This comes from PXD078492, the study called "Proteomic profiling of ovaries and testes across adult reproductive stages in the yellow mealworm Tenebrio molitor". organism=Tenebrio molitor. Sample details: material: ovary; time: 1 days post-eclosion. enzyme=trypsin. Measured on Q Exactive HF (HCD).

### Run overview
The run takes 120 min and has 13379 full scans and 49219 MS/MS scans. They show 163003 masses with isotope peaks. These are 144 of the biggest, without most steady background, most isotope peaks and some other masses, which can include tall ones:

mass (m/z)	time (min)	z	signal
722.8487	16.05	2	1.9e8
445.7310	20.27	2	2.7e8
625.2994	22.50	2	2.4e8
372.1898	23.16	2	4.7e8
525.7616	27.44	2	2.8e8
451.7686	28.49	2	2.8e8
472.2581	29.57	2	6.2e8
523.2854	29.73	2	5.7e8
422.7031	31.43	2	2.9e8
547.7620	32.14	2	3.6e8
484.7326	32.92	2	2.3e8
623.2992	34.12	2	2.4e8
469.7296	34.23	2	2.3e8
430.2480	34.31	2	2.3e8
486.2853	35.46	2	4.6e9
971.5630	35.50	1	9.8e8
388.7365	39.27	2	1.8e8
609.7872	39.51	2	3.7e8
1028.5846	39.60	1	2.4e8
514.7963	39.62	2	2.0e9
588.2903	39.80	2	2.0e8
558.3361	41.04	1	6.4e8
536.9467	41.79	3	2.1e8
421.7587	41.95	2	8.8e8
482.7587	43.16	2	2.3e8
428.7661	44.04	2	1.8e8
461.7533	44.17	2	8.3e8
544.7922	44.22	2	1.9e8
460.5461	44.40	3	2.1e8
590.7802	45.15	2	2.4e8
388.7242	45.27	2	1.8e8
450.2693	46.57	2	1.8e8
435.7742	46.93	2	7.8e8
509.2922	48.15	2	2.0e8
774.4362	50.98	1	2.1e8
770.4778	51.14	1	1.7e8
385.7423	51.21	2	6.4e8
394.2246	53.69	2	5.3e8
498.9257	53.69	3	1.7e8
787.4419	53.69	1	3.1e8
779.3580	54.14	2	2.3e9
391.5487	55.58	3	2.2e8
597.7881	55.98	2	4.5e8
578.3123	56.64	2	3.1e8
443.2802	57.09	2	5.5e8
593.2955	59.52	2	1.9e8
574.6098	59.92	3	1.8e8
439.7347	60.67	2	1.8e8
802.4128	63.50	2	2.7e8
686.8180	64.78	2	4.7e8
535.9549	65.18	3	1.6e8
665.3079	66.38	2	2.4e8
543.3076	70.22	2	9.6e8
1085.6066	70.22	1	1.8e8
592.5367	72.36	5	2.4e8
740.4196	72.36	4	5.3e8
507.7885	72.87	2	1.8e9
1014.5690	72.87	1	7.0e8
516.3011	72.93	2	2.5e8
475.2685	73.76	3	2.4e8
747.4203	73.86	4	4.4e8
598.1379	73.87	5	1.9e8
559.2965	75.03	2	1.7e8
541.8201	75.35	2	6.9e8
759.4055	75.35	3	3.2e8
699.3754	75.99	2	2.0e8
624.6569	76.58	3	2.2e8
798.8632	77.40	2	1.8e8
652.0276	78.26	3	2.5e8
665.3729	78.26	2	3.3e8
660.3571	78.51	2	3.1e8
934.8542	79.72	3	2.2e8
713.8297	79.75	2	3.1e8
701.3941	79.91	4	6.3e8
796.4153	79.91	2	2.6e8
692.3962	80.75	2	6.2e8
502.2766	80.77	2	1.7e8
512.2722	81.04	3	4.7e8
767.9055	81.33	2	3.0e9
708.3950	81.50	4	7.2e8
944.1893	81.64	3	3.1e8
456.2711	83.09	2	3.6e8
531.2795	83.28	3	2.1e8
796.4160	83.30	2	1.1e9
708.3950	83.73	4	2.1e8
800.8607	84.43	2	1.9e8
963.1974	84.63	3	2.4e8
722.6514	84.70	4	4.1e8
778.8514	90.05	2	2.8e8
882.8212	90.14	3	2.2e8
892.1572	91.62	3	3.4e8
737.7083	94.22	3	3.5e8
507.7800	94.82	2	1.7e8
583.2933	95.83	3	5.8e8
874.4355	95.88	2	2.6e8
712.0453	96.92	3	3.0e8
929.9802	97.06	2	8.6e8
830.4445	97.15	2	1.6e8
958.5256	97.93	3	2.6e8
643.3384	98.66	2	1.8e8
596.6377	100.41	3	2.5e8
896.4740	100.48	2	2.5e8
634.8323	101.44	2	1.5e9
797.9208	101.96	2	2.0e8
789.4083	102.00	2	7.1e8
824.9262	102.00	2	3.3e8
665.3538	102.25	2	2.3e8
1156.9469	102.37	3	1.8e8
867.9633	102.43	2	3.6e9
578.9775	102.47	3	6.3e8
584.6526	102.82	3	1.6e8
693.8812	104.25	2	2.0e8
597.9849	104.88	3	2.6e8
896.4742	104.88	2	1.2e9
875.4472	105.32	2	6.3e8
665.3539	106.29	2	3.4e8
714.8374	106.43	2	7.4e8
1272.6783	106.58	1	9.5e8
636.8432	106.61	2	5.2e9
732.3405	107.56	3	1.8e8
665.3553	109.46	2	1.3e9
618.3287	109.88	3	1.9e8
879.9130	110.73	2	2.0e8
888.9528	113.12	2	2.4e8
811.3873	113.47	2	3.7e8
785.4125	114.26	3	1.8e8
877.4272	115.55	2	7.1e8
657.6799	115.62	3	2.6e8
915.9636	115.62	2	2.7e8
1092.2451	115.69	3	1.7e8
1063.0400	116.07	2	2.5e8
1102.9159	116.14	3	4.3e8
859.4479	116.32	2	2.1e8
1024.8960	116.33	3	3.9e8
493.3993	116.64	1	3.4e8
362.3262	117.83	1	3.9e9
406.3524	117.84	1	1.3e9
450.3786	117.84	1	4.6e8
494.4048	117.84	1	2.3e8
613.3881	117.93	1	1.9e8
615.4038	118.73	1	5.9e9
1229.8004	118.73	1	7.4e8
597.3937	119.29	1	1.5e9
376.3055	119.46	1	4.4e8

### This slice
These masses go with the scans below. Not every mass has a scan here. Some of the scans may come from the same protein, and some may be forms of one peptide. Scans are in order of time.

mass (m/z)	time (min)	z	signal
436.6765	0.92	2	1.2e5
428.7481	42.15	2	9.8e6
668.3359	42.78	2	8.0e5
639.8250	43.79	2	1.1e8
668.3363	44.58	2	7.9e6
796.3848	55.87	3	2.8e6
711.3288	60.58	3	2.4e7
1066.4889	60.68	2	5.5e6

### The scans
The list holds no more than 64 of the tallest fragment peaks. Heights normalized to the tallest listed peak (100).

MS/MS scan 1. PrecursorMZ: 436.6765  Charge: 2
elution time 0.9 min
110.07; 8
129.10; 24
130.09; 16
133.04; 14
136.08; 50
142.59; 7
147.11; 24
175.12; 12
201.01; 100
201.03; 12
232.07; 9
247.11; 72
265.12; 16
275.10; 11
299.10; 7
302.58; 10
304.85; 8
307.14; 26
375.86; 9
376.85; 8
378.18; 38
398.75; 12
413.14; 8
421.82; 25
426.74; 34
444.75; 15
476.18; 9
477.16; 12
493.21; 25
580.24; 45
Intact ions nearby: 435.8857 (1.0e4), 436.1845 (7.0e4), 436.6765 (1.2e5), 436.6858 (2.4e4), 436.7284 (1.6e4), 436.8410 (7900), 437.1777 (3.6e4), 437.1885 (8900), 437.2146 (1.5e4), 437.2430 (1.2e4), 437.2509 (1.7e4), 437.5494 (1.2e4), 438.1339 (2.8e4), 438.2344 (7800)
Assignments:
147.11: y1
307.14: y2
378.18: y3
493.21: y4
247.11: y4²⁺
580.24: y5
129.10: y1-H2O
130.09: y1-NH3
476.18: y4-NH3
275.10: b2-H2O
477.16: b4-H2O
265.12: a2
232.07: AC[Carbamidomethyl] internal
133.04: immonium C(cam)
136.08: immonium Y
Best match: EYSDAC[Carbamidomethyl]K (prob. 95%)
Protein: 12 kDa hemolymph protein c (Q7YWD6)

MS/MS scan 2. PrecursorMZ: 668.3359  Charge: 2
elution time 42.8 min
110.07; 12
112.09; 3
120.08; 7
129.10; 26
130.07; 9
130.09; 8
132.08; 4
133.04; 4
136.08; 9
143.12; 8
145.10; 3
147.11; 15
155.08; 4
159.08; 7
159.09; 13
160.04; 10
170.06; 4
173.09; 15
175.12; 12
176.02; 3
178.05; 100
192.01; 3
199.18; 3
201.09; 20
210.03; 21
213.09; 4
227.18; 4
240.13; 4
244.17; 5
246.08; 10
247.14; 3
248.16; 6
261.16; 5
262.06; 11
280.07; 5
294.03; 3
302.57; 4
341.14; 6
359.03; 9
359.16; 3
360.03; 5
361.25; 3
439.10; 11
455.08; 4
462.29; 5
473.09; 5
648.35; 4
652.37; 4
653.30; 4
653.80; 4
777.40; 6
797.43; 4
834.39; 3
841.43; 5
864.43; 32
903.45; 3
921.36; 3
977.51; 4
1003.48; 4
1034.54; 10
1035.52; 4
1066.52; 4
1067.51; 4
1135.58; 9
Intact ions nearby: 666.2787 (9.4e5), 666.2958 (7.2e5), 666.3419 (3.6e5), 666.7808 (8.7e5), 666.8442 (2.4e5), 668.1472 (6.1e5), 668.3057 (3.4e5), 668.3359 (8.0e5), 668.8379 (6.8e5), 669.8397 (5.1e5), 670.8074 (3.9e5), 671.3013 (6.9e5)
Assignments:
147.11: y1
248.16: y2
361.25: y3
462.29: y4
648.35: y5
777.40: y6
864.43: y7
977.51: y8
1034.54: y9
1135.58: y10
201.09: b2
359.16: b4
129.10: y1-H2O
130.09: y1-NH3
341.14: b4-H2O
173.09: a2
Best match: AETGISEE[Carbamidomethyl]TLTK (prob. 65%); AETGISE[Carbamidomethyl]ETLTK (prob. 10%)
Protein: 12 kDa hemolymph protein c (Q7YWD6), if the peptide is right

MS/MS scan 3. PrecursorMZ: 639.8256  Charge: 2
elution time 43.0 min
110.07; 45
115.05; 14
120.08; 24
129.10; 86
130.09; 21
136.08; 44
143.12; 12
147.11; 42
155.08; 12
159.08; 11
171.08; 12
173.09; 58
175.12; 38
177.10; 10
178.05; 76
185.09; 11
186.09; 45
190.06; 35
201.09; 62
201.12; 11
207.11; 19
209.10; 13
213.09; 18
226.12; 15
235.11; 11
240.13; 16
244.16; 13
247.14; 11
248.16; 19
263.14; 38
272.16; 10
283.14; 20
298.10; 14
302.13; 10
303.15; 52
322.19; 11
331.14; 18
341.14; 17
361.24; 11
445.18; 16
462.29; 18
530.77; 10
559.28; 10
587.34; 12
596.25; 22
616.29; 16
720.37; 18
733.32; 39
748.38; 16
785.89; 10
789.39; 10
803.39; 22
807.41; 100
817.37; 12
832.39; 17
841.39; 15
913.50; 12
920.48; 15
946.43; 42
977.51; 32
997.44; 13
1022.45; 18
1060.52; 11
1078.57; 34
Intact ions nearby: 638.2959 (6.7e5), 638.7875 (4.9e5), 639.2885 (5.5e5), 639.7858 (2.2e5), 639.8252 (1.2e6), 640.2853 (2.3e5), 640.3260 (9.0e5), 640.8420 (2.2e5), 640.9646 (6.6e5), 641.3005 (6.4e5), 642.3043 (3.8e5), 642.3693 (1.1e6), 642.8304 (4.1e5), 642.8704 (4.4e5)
Assignments:
147.11: y1
248.16: y2
361.24: y3
462.29: y4
720.37: y6
807.41: y7
920.48: y8
977.51: y9
1078.57: y10
201.09: b2
302.13: b3
817.37: b8
129.10: y1-H2O
130.09: y1-NH3
789.39: y7-H2O
341.14: b4-H2O
173.09: a2
Best match: AETGISEETLTK (prob. 99%)
Protein: 12 kDa hemolymph protein c (Q7YWD6)

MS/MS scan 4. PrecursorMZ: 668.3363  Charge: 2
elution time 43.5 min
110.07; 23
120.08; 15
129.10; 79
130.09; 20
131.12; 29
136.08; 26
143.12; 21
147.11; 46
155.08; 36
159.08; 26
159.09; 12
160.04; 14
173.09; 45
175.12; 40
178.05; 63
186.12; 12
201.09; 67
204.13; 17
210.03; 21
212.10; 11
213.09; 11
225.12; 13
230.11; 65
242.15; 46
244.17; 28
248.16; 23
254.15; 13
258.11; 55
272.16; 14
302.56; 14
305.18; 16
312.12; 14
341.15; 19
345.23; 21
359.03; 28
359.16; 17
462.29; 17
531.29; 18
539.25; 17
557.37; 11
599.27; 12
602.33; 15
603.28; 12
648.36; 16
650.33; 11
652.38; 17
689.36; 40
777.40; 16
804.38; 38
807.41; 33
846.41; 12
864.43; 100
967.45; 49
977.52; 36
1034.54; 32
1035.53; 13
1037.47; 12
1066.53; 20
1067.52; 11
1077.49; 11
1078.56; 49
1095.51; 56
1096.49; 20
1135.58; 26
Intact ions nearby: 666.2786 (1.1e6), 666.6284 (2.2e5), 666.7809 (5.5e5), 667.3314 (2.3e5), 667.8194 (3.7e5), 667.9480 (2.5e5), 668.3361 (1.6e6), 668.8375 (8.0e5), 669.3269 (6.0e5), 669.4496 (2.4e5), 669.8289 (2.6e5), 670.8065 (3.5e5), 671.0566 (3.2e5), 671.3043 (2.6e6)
Against scan 3, the neutral mass is about 57.02 Da heavier. Shared peaks include scan 3's b2, y1, y2 and y4. Moved by the same mass: scan 3's b3 to 359.16 (b4 here), y6 to 777.40, y7 to 864.43, y8 to 977.52, y9 to 1034.54.
Assignments:
147.11: y1
248.16: y2
462.29: y4
648.36: y5
777.40: y6
864.43: y7
977.52: y8
1034.54: y9
1135.58: y10
201.09: b2
359.16: b4
129.10: y1-H2O
130.09: y1-NH3
846.41: y7-H2O
341.15: b4-H2O
173.09: a2
254.15: TGI-H2O internal
272.16: TGI internal
Best match: AETGISEE[Carbamidomethyl]TLTK (prob. 70%)
Protein: 12 kDa hemolymph protein c (Q7YWD6), if the peptide is right

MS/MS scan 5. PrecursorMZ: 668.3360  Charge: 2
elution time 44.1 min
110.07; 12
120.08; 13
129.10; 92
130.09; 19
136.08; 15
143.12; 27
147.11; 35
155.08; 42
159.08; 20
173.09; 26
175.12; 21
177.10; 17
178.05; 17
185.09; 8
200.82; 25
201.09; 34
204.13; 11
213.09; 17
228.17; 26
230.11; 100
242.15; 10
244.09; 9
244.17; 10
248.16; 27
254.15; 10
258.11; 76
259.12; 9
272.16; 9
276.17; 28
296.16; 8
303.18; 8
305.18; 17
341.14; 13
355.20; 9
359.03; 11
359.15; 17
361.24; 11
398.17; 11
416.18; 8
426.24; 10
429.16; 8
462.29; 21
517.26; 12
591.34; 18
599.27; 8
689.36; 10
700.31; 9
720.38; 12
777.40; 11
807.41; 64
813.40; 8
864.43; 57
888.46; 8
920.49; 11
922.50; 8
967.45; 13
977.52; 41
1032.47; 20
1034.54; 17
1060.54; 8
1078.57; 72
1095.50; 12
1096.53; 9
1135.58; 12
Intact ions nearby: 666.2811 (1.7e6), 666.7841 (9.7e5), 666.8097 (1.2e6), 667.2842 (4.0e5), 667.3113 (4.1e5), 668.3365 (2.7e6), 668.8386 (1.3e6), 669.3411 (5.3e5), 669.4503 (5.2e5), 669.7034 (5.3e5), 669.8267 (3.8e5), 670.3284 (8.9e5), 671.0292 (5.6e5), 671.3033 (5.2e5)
Assignments:
147.11: y1
248.16: y2
361.24: y3
462.29: y4
591.34: y5
720.38: y6
807.41: y7
920.49: y8
977.52: y9
1078.57: y10
258.11: b2
359.15: b3
416.18: b4
129.10: y1-H2O
130.09: y1-NH3
341.14: b3-H2O
398.17: b4-H2O
230.11: a2
159.08: TG internal
254.15: TGI-H2O internal
272.16: TGI internal
Best match: [Carbamidomethyl]-AETGISEETLTK (prob. 45%); AE[Carbamidomethyl]TGISEETLTK (prob. 25%)
Protein: 12 kDa hemolymph protein c (Q7YWD6), if the peptide is right

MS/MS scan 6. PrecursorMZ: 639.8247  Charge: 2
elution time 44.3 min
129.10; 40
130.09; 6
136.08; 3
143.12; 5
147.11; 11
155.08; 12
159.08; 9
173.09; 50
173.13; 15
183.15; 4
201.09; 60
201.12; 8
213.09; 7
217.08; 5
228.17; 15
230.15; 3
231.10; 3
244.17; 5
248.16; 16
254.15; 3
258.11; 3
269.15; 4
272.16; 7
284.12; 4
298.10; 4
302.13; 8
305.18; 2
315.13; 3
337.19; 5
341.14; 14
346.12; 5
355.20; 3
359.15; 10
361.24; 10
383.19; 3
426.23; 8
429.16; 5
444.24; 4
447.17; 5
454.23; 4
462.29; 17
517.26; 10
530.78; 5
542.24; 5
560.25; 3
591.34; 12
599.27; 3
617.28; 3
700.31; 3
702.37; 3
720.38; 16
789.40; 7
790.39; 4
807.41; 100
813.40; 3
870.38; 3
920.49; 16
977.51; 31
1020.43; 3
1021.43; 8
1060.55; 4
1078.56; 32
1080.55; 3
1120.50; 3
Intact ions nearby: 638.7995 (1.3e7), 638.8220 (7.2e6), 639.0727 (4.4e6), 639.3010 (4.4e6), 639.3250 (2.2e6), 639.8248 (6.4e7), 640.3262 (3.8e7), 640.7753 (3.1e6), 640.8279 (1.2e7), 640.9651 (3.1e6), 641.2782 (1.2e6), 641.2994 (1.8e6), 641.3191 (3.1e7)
The same precursor as scan 3. The peaks in common include scan 3's y2, y3, y4, y6, y7, y8, y9 and y10.
Assignments:
147.11: y1
248.16: y2
361.24: y3
462.29: y4
591.34: y5
720.38: y6
807.41: y7
920.49: y8
977.51: y9
1078.56: y10
201.09: b2
302.13: b3
359.15: b4
129.10: y1-H2O
130.09: y1-NH3
230.15: y2-H2O
702.37: y6-H2O
789.40: y7-H2O
790.39: y7-NH3
1060.55: y10-H2O
530.78: y10-H2O²⁺
284.12: b3-H2O
341.14: b4-H2O
454.23: b5-H2O
173.09: a2
159.08: TG internal
213.09: ET-H2O internal
217.08: SE internal
231.10: ET internal
254.15: TGI-H2O internal
272.16: TGI internal
346.12: SEE internal
447.17: SEET internal
Best match: AETGISEETLTK (prob. 99%)
Protein: 12 kDa hemolymph protein c (Q7YWD6)

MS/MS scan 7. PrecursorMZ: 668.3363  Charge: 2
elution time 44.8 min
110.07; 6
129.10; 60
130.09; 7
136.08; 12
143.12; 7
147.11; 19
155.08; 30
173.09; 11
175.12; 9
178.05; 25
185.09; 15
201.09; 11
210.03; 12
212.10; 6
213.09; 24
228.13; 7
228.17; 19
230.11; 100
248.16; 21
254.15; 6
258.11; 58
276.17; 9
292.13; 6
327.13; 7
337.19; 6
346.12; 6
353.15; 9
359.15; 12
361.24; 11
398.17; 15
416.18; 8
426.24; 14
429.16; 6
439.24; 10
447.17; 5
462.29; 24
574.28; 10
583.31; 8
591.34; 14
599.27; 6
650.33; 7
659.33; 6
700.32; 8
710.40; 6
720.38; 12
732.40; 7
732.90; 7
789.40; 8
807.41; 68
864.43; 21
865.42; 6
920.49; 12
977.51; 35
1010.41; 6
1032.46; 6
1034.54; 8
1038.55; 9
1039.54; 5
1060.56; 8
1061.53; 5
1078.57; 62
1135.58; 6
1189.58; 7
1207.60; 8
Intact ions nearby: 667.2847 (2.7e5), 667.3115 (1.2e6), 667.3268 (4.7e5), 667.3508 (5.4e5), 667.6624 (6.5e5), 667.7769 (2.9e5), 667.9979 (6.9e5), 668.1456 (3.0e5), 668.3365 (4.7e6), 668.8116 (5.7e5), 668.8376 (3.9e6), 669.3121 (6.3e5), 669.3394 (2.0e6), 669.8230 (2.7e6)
Relative to scan 3, this peptide measures about 57.02 Da heavier. Recurring here: that scan's y2, y3, y4, y6, y7, y8, y9 and y10. Shifted by that mass: that scan's b2 to 258.11, b3 to 359.15.
Assignments:
147.11: y1
248.16: y2
361.24: y3
462.29: y4
591.34: y5
720.38: y6
807.41: y7
920.49: y8
977.51: y9
1078.57: y10
1207.60: y11
258.11: b2
359.15: b3
416.18: b4
129.10: y1-H2O
130.09: y1-NH3
789.40: y7-H2O
1060.56: y10-H2O
1061.53: y10-NH3
1189.58: y11-H2O
398.17: b4-H2O
230.11: a2
659.33: parent-H2O²⁺
346.12: SEE internal
447.17: SEET internal
Best match: [Carbamidomethyl]-AETGISEETLTK (prob. 75%); AE[Carbamidomethyl]TGISEETLTK (prob. 5%)
Protein: 12 kDa hemolymph protein c (Q7YWD6)

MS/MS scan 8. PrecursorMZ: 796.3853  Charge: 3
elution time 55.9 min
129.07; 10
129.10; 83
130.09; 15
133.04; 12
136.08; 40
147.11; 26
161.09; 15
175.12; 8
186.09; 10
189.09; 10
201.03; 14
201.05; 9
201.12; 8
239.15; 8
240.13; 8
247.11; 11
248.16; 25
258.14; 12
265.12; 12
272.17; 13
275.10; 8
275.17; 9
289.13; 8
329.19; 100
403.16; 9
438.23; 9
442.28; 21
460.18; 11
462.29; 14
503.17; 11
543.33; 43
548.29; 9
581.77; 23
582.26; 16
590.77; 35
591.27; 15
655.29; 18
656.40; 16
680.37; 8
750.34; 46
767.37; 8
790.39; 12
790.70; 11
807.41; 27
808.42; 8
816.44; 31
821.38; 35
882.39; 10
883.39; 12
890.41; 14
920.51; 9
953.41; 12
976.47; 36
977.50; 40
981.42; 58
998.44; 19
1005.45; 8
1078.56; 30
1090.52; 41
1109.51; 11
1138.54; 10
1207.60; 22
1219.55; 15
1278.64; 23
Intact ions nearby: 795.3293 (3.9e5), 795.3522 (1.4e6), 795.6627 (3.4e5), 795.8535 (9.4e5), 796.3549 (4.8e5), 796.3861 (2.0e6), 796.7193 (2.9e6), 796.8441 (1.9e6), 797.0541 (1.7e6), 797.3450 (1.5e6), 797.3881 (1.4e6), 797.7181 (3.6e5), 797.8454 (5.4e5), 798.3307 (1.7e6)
Compared with scan 3, this peptide measures about 1108.50 Da heavier. Shared peaks include that scan's y1, y2, y4, y7 and y10.
Assignments:
147.11: y1
248.16: y2
462.29: y4
807.41: y7
1078.56: y10
1207.60: y11
1278.64: y12
548.29: b4
750.34: b6
821.38: b7
981.42: b8
1109.51: b9
590.77: b10²⁺
655.29: b11²⁺
129.10: y1-H2O
130.09: y1-NH3
239.15: b2-NH3
581.77: b10-H2O²⁺
582.26: b10-NH3²⁺
890.41: b16-NH3²⁺
1005.45: b18-NH3²⁺
953.41: a8
790.39: parent-H2O³⁺
790.70: parent-NH3³⁺
201.12: IS internal
240.13: GIS-H2O internal
258.14: GIS internal
133.04: immonium C(cam)
136.08: immonium Y
Best match: VREYSDAC[Carbamidomethyl]KAETGISEETLTK (prob. 99%)
Protein: 12 kDa hemolymph protein c (Q7YWD6)
Probably mixed in: DGSNENC[Carbamidomethyl]C[Carbamidomethyl]LTIGPR (2+), giving y1 175.12, y2 272.17, y3 329.19, y4 442.28, b5 503.17, y5 543.33, y7 816.44, y8 976.47, y9 1090.52, y10 1219.55

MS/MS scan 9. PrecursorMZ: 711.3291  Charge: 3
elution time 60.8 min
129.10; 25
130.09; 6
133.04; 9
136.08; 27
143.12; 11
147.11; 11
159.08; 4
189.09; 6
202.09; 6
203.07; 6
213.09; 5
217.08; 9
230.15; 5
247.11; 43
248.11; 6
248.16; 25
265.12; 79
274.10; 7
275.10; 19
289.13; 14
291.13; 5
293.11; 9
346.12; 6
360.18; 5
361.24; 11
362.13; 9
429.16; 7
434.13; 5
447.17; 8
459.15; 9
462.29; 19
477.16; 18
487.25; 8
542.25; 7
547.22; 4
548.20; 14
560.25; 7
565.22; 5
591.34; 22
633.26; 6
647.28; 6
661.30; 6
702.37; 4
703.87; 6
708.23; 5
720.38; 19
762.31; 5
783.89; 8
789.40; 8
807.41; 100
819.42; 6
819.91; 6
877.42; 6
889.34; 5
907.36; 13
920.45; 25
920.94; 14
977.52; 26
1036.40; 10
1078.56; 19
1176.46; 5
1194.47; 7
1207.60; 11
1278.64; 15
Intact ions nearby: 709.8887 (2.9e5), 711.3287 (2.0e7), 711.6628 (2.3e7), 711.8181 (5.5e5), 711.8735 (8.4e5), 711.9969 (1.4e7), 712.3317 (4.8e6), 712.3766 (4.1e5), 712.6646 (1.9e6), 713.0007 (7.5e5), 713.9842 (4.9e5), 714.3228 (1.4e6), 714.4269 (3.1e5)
Compared with scan 8, the neutral mass is about 255.17 Da lighter. Recurring here: that scan's y1, y2, y4, y7, y10, y11 and y12. Moved by the same mass: scan 8's b4 to 293.11 (b2 here).
Assignments:
147.11: y1
248.16: y2
361.24: y3
462.29: y4
591.34: y5
720.38: y6
807.41: y7
977.52: y9
1078.56: y10
1207.60: y11
1278.64: y12
703.87: y13²⁺
783.89: y14²⁺
293.11: b2
129.10: y1-H2O
130.09: y1-NH3
230.15: y2-H2O
702.37: y6-H2O
789.40: y7-H2O
275.10: b2-H2O
362.13: b3-H2O
477.16: b4-H2O
548.20: b5-H2O
708.23: b6-H2O
907.36: b8-H2O
1036.40: b9-H2O
1194.47: b11-H2O
265.12: a2
159.08: TG internal
189.09: SE-CO internal
203.07: SD internal
217.08: SE internal
274.10: SDA internal
289.13: C[Carbamidomethyl]K internal
346.12: SEE internal
434.13: SDAC[Carbamidomethyl] internal
447.17: SEET internal
133.04: immonium C(cam)
136.08: immonium Y
Best match: EYSDAC[Carbamidomethyl]KAETGISEETLTK (prob. 99%)
Protein: 12 kDa hemolymph protein c (Q7YWD6)

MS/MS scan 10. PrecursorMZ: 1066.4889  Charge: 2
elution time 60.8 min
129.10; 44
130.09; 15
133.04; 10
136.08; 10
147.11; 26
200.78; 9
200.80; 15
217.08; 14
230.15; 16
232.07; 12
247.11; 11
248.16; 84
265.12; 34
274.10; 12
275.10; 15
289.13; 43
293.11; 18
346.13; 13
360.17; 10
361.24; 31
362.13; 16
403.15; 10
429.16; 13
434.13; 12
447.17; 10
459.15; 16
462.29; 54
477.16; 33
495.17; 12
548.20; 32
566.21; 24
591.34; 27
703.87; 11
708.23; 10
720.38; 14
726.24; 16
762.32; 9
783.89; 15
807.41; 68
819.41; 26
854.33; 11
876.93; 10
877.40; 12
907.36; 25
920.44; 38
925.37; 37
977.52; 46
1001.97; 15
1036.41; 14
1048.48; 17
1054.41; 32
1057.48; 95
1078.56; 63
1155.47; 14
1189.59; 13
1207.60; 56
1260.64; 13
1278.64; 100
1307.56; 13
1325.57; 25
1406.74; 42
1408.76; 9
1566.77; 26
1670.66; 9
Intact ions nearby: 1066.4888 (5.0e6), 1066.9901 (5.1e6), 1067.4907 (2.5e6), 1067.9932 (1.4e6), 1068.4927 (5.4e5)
Same neutral mass as scan 9, in a different charge state and at about the same time. Recurring here: scan 9's y6, y7, y9, y10, y11, y12, y13²⁺ and y14²⁺.
Assignments:
147.11: y1
248.16: y2
361.24: y3
462.29: y4
591.34: y5
720.38: y6
807.41: y7
977.52: y9
1078.56: y10
1207.60: y11
1278.64: y12
1406.74: y13
703.87: y13²⁺
1566.77: y14
783.89: y14²⁺
819.41: y15²⁺
876.93: y16²⁺
920.44: y17²⁺
1001.97: y18²⁺
293.11: b2
495.17: b4
566.21: b5
726.24: b6
854.33: b7
925.37: b8
1054.41: b9
1155.47: b10
1325.57: b12
129.10: y1-H2O
130.09: y1-NH3
230.15: y2-H2O
1189.59: y11-H2O
1260.64: y12-H2O
275.10: b2-H2O
362.13: b3-H2O
477.16: b4-H2O
548.20: b5-H2O
708.23: b6-H2O
907.36: b8-H2O
1036.41: b9-H2O
1307.56: b12-H2O
762.32: b14-H2O²⁺
265.12: a2
1057.48: parent-H2O²⁺
217.08: SE internal
232.07: AC[Carbamidomethyl] internal
274.10: SDA internal
289.13: C[Carbamidomethyl]K internal
346.13: SEE internal
434.13: SDAC[Carbamidomethyl] internal
447.17: SEET internal
133.04: immonium C(cam)
136.08: immonium Y
Best match: EYSDAC[Carbamidomethyl]KAETGISEETLTK (prob. 99%)
Protein: 12 kDa hemolymph protein c (Q7YWD6)

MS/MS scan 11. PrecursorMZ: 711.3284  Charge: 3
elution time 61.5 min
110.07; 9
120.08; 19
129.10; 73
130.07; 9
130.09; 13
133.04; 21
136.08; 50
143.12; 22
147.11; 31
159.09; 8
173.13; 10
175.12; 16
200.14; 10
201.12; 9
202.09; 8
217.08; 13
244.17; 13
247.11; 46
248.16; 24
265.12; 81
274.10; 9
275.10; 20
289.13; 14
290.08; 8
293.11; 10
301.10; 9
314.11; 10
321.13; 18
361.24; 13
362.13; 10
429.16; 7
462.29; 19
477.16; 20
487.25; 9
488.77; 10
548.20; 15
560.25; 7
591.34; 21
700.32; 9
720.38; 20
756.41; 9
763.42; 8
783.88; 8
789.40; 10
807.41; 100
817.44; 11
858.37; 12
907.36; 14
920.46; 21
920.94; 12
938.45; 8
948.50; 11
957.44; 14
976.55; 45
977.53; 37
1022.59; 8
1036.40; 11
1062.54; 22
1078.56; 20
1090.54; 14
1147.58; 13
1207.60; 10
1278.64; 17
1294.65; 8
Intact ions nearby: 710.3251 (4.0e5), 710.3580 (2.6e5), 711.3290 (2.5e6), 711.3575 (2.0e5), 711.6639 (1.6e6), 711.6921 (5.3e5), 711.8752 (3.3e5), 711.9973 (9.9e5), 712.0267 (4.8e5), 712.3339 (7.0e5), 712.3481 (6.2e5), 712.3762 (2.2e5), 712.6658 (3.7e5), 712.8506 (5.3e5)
The same neutral mass as scan 10, in a different charge state. Shared peaks include that scan's y4, y5, y6, y7, y10, y11, y12 and y14²⁺.
Assignments:
147.11: y1
248.16: y2
361.24: y3
462.29: y4
591.34: y5
720.38: y6
807.41: y7
1078.56: y10
1207.60: y11
1278.64: y12
783.88: y14²⁺
293.11: b2
129.10: y1-H2O
130.09: y1-NH3
789.40: y7-H2O
275.10: b2-H2O
362.13: b3-H2O
477.16: b4-H2O
548.20: b5-H2O
907.36: b8-H2O
1036.40: b9-H2O
265.12: a2
173.13: IS-CO internal
200.14: KA internal
201.12: IS internal
217.08: SE internal
274.10: SDA internal
289.13: C[Carbamidomethyl]K internal
133.04: immonium C(cam)
136.08: immonium Y
Best match: EYSDAC[Carbamidomethyl]KAETGISEETLTK (prob. 99%)
Protein: 12 kDa hemolymph protein c (Q7YWD6)

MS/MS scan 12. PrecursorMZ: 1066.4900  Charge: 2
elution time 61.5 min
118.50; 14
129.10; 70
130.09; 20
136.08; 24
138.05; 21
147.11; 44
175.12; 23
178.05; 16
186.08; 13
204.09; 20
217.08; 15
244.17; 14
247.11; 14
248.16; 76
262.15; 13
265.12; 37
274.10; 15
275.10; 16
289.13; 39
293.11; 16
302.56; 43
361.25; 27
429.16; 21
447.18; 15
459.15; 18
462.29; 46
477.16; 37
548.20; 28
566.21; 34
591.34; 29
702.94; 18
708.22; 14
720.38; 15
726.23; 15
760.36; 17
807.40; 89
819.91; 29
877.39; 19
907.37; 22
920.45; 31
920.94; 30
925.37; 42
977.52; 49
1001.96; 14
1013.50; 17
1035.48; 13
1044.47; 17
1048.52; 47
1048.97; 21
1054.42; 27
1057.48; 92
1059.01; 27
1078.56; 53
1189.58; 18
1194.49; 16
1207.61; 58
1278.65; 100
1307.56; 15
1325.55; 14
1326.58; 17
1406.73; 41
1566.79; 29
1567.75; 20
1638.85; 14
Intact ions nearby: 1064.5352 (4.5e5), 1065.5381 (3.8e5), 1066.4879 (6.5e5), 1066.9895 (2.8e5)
Same neutral mass as scan 9, in a different charge state. The peaks in common include scan 9's y4, y5, y6, y7, y9, y10, y11 and y12.
Assignments:
147.11: y1
248.16: y2
361.25: y3
462.29: y4
591.34: y5
720.38: y6
807.40: y7
977.52: y9
1078.56: y10
1207.61: y11
1278.65: y12
1406.73: y13
1566.79: y14
920.45: y17²⁺
1001.96: y18²⁺
293.11: b2
566.21: b5
726.23: b6
925.37: b8
1054.42: b9
1325.55: b12
129.10: y1-H2O
130.09: y1-NH3
1189.58: y11-H2O
275.10: b2-H2O
477.16: b4-H2O
548.20: b5-H2O
708.22: b6-H2O
907.37: b8-H2O
1194.49: b11-H2O
1307.56: b12-H2O
265.12: a2
1057.48: parent-H2O²⁺
217.08: SE internal
274.10: SDA internal
289.13: C[Carbamidomethyl]K internal
136.08: immonium Y
Best match: EYSDAC[Carbamidomethyl]KAETGISEETLTK (prob. 99%)
Protein: 12 kDa hemolymph protein c (Q7YWD6)

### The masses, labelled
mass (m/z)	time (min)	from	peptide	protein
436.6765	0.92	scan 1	EYSDAC[Carbamidomethyl]K	12 kDa hemolymph protein c (Q7YWD6)
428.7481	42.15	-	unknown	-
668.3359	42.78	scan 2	AETGISEE[Carbamidomethyl]TLTK (uncertain)	12 kDa hemolymph protein c (Q7YWD6), if the peptide is right
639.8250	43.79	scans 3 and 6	AETGISEETLTK	12 kDa hemolymph protein c (Q7YWD6)
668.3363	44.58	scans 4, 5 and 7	[Carbamidomethyl]-AETGISEETLTK (site uncertain)	12 kDa hemolymph protein c (Q7YWD6)
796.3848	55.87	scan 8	VREYSDAC[Carbamidomethyl]KAETGISEETLTK	12 kDa hemolymph protein c (Q7YWD6)
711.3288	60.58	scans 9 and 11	EYSDAC[Carbamidomethyl]KAETGISEETLTK	12 kDa hemolymph protein c (Q7YWD6)
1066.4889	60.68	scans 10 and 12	EYSDAC[Carbamidomethyl]KAETGISEETLTK	12 kDa hemolymph protein c (Q7YWD6)

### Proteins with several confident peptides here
- Scans 1, 3, 6, 7, 8, 9, 10, 11 and 12: 4 peptides of 12 kDa hemolymph protein c (Q7YWD6). These scans cover residues 25-45 of its 126 residues. Scans 2, 4 and 5 may belong here too.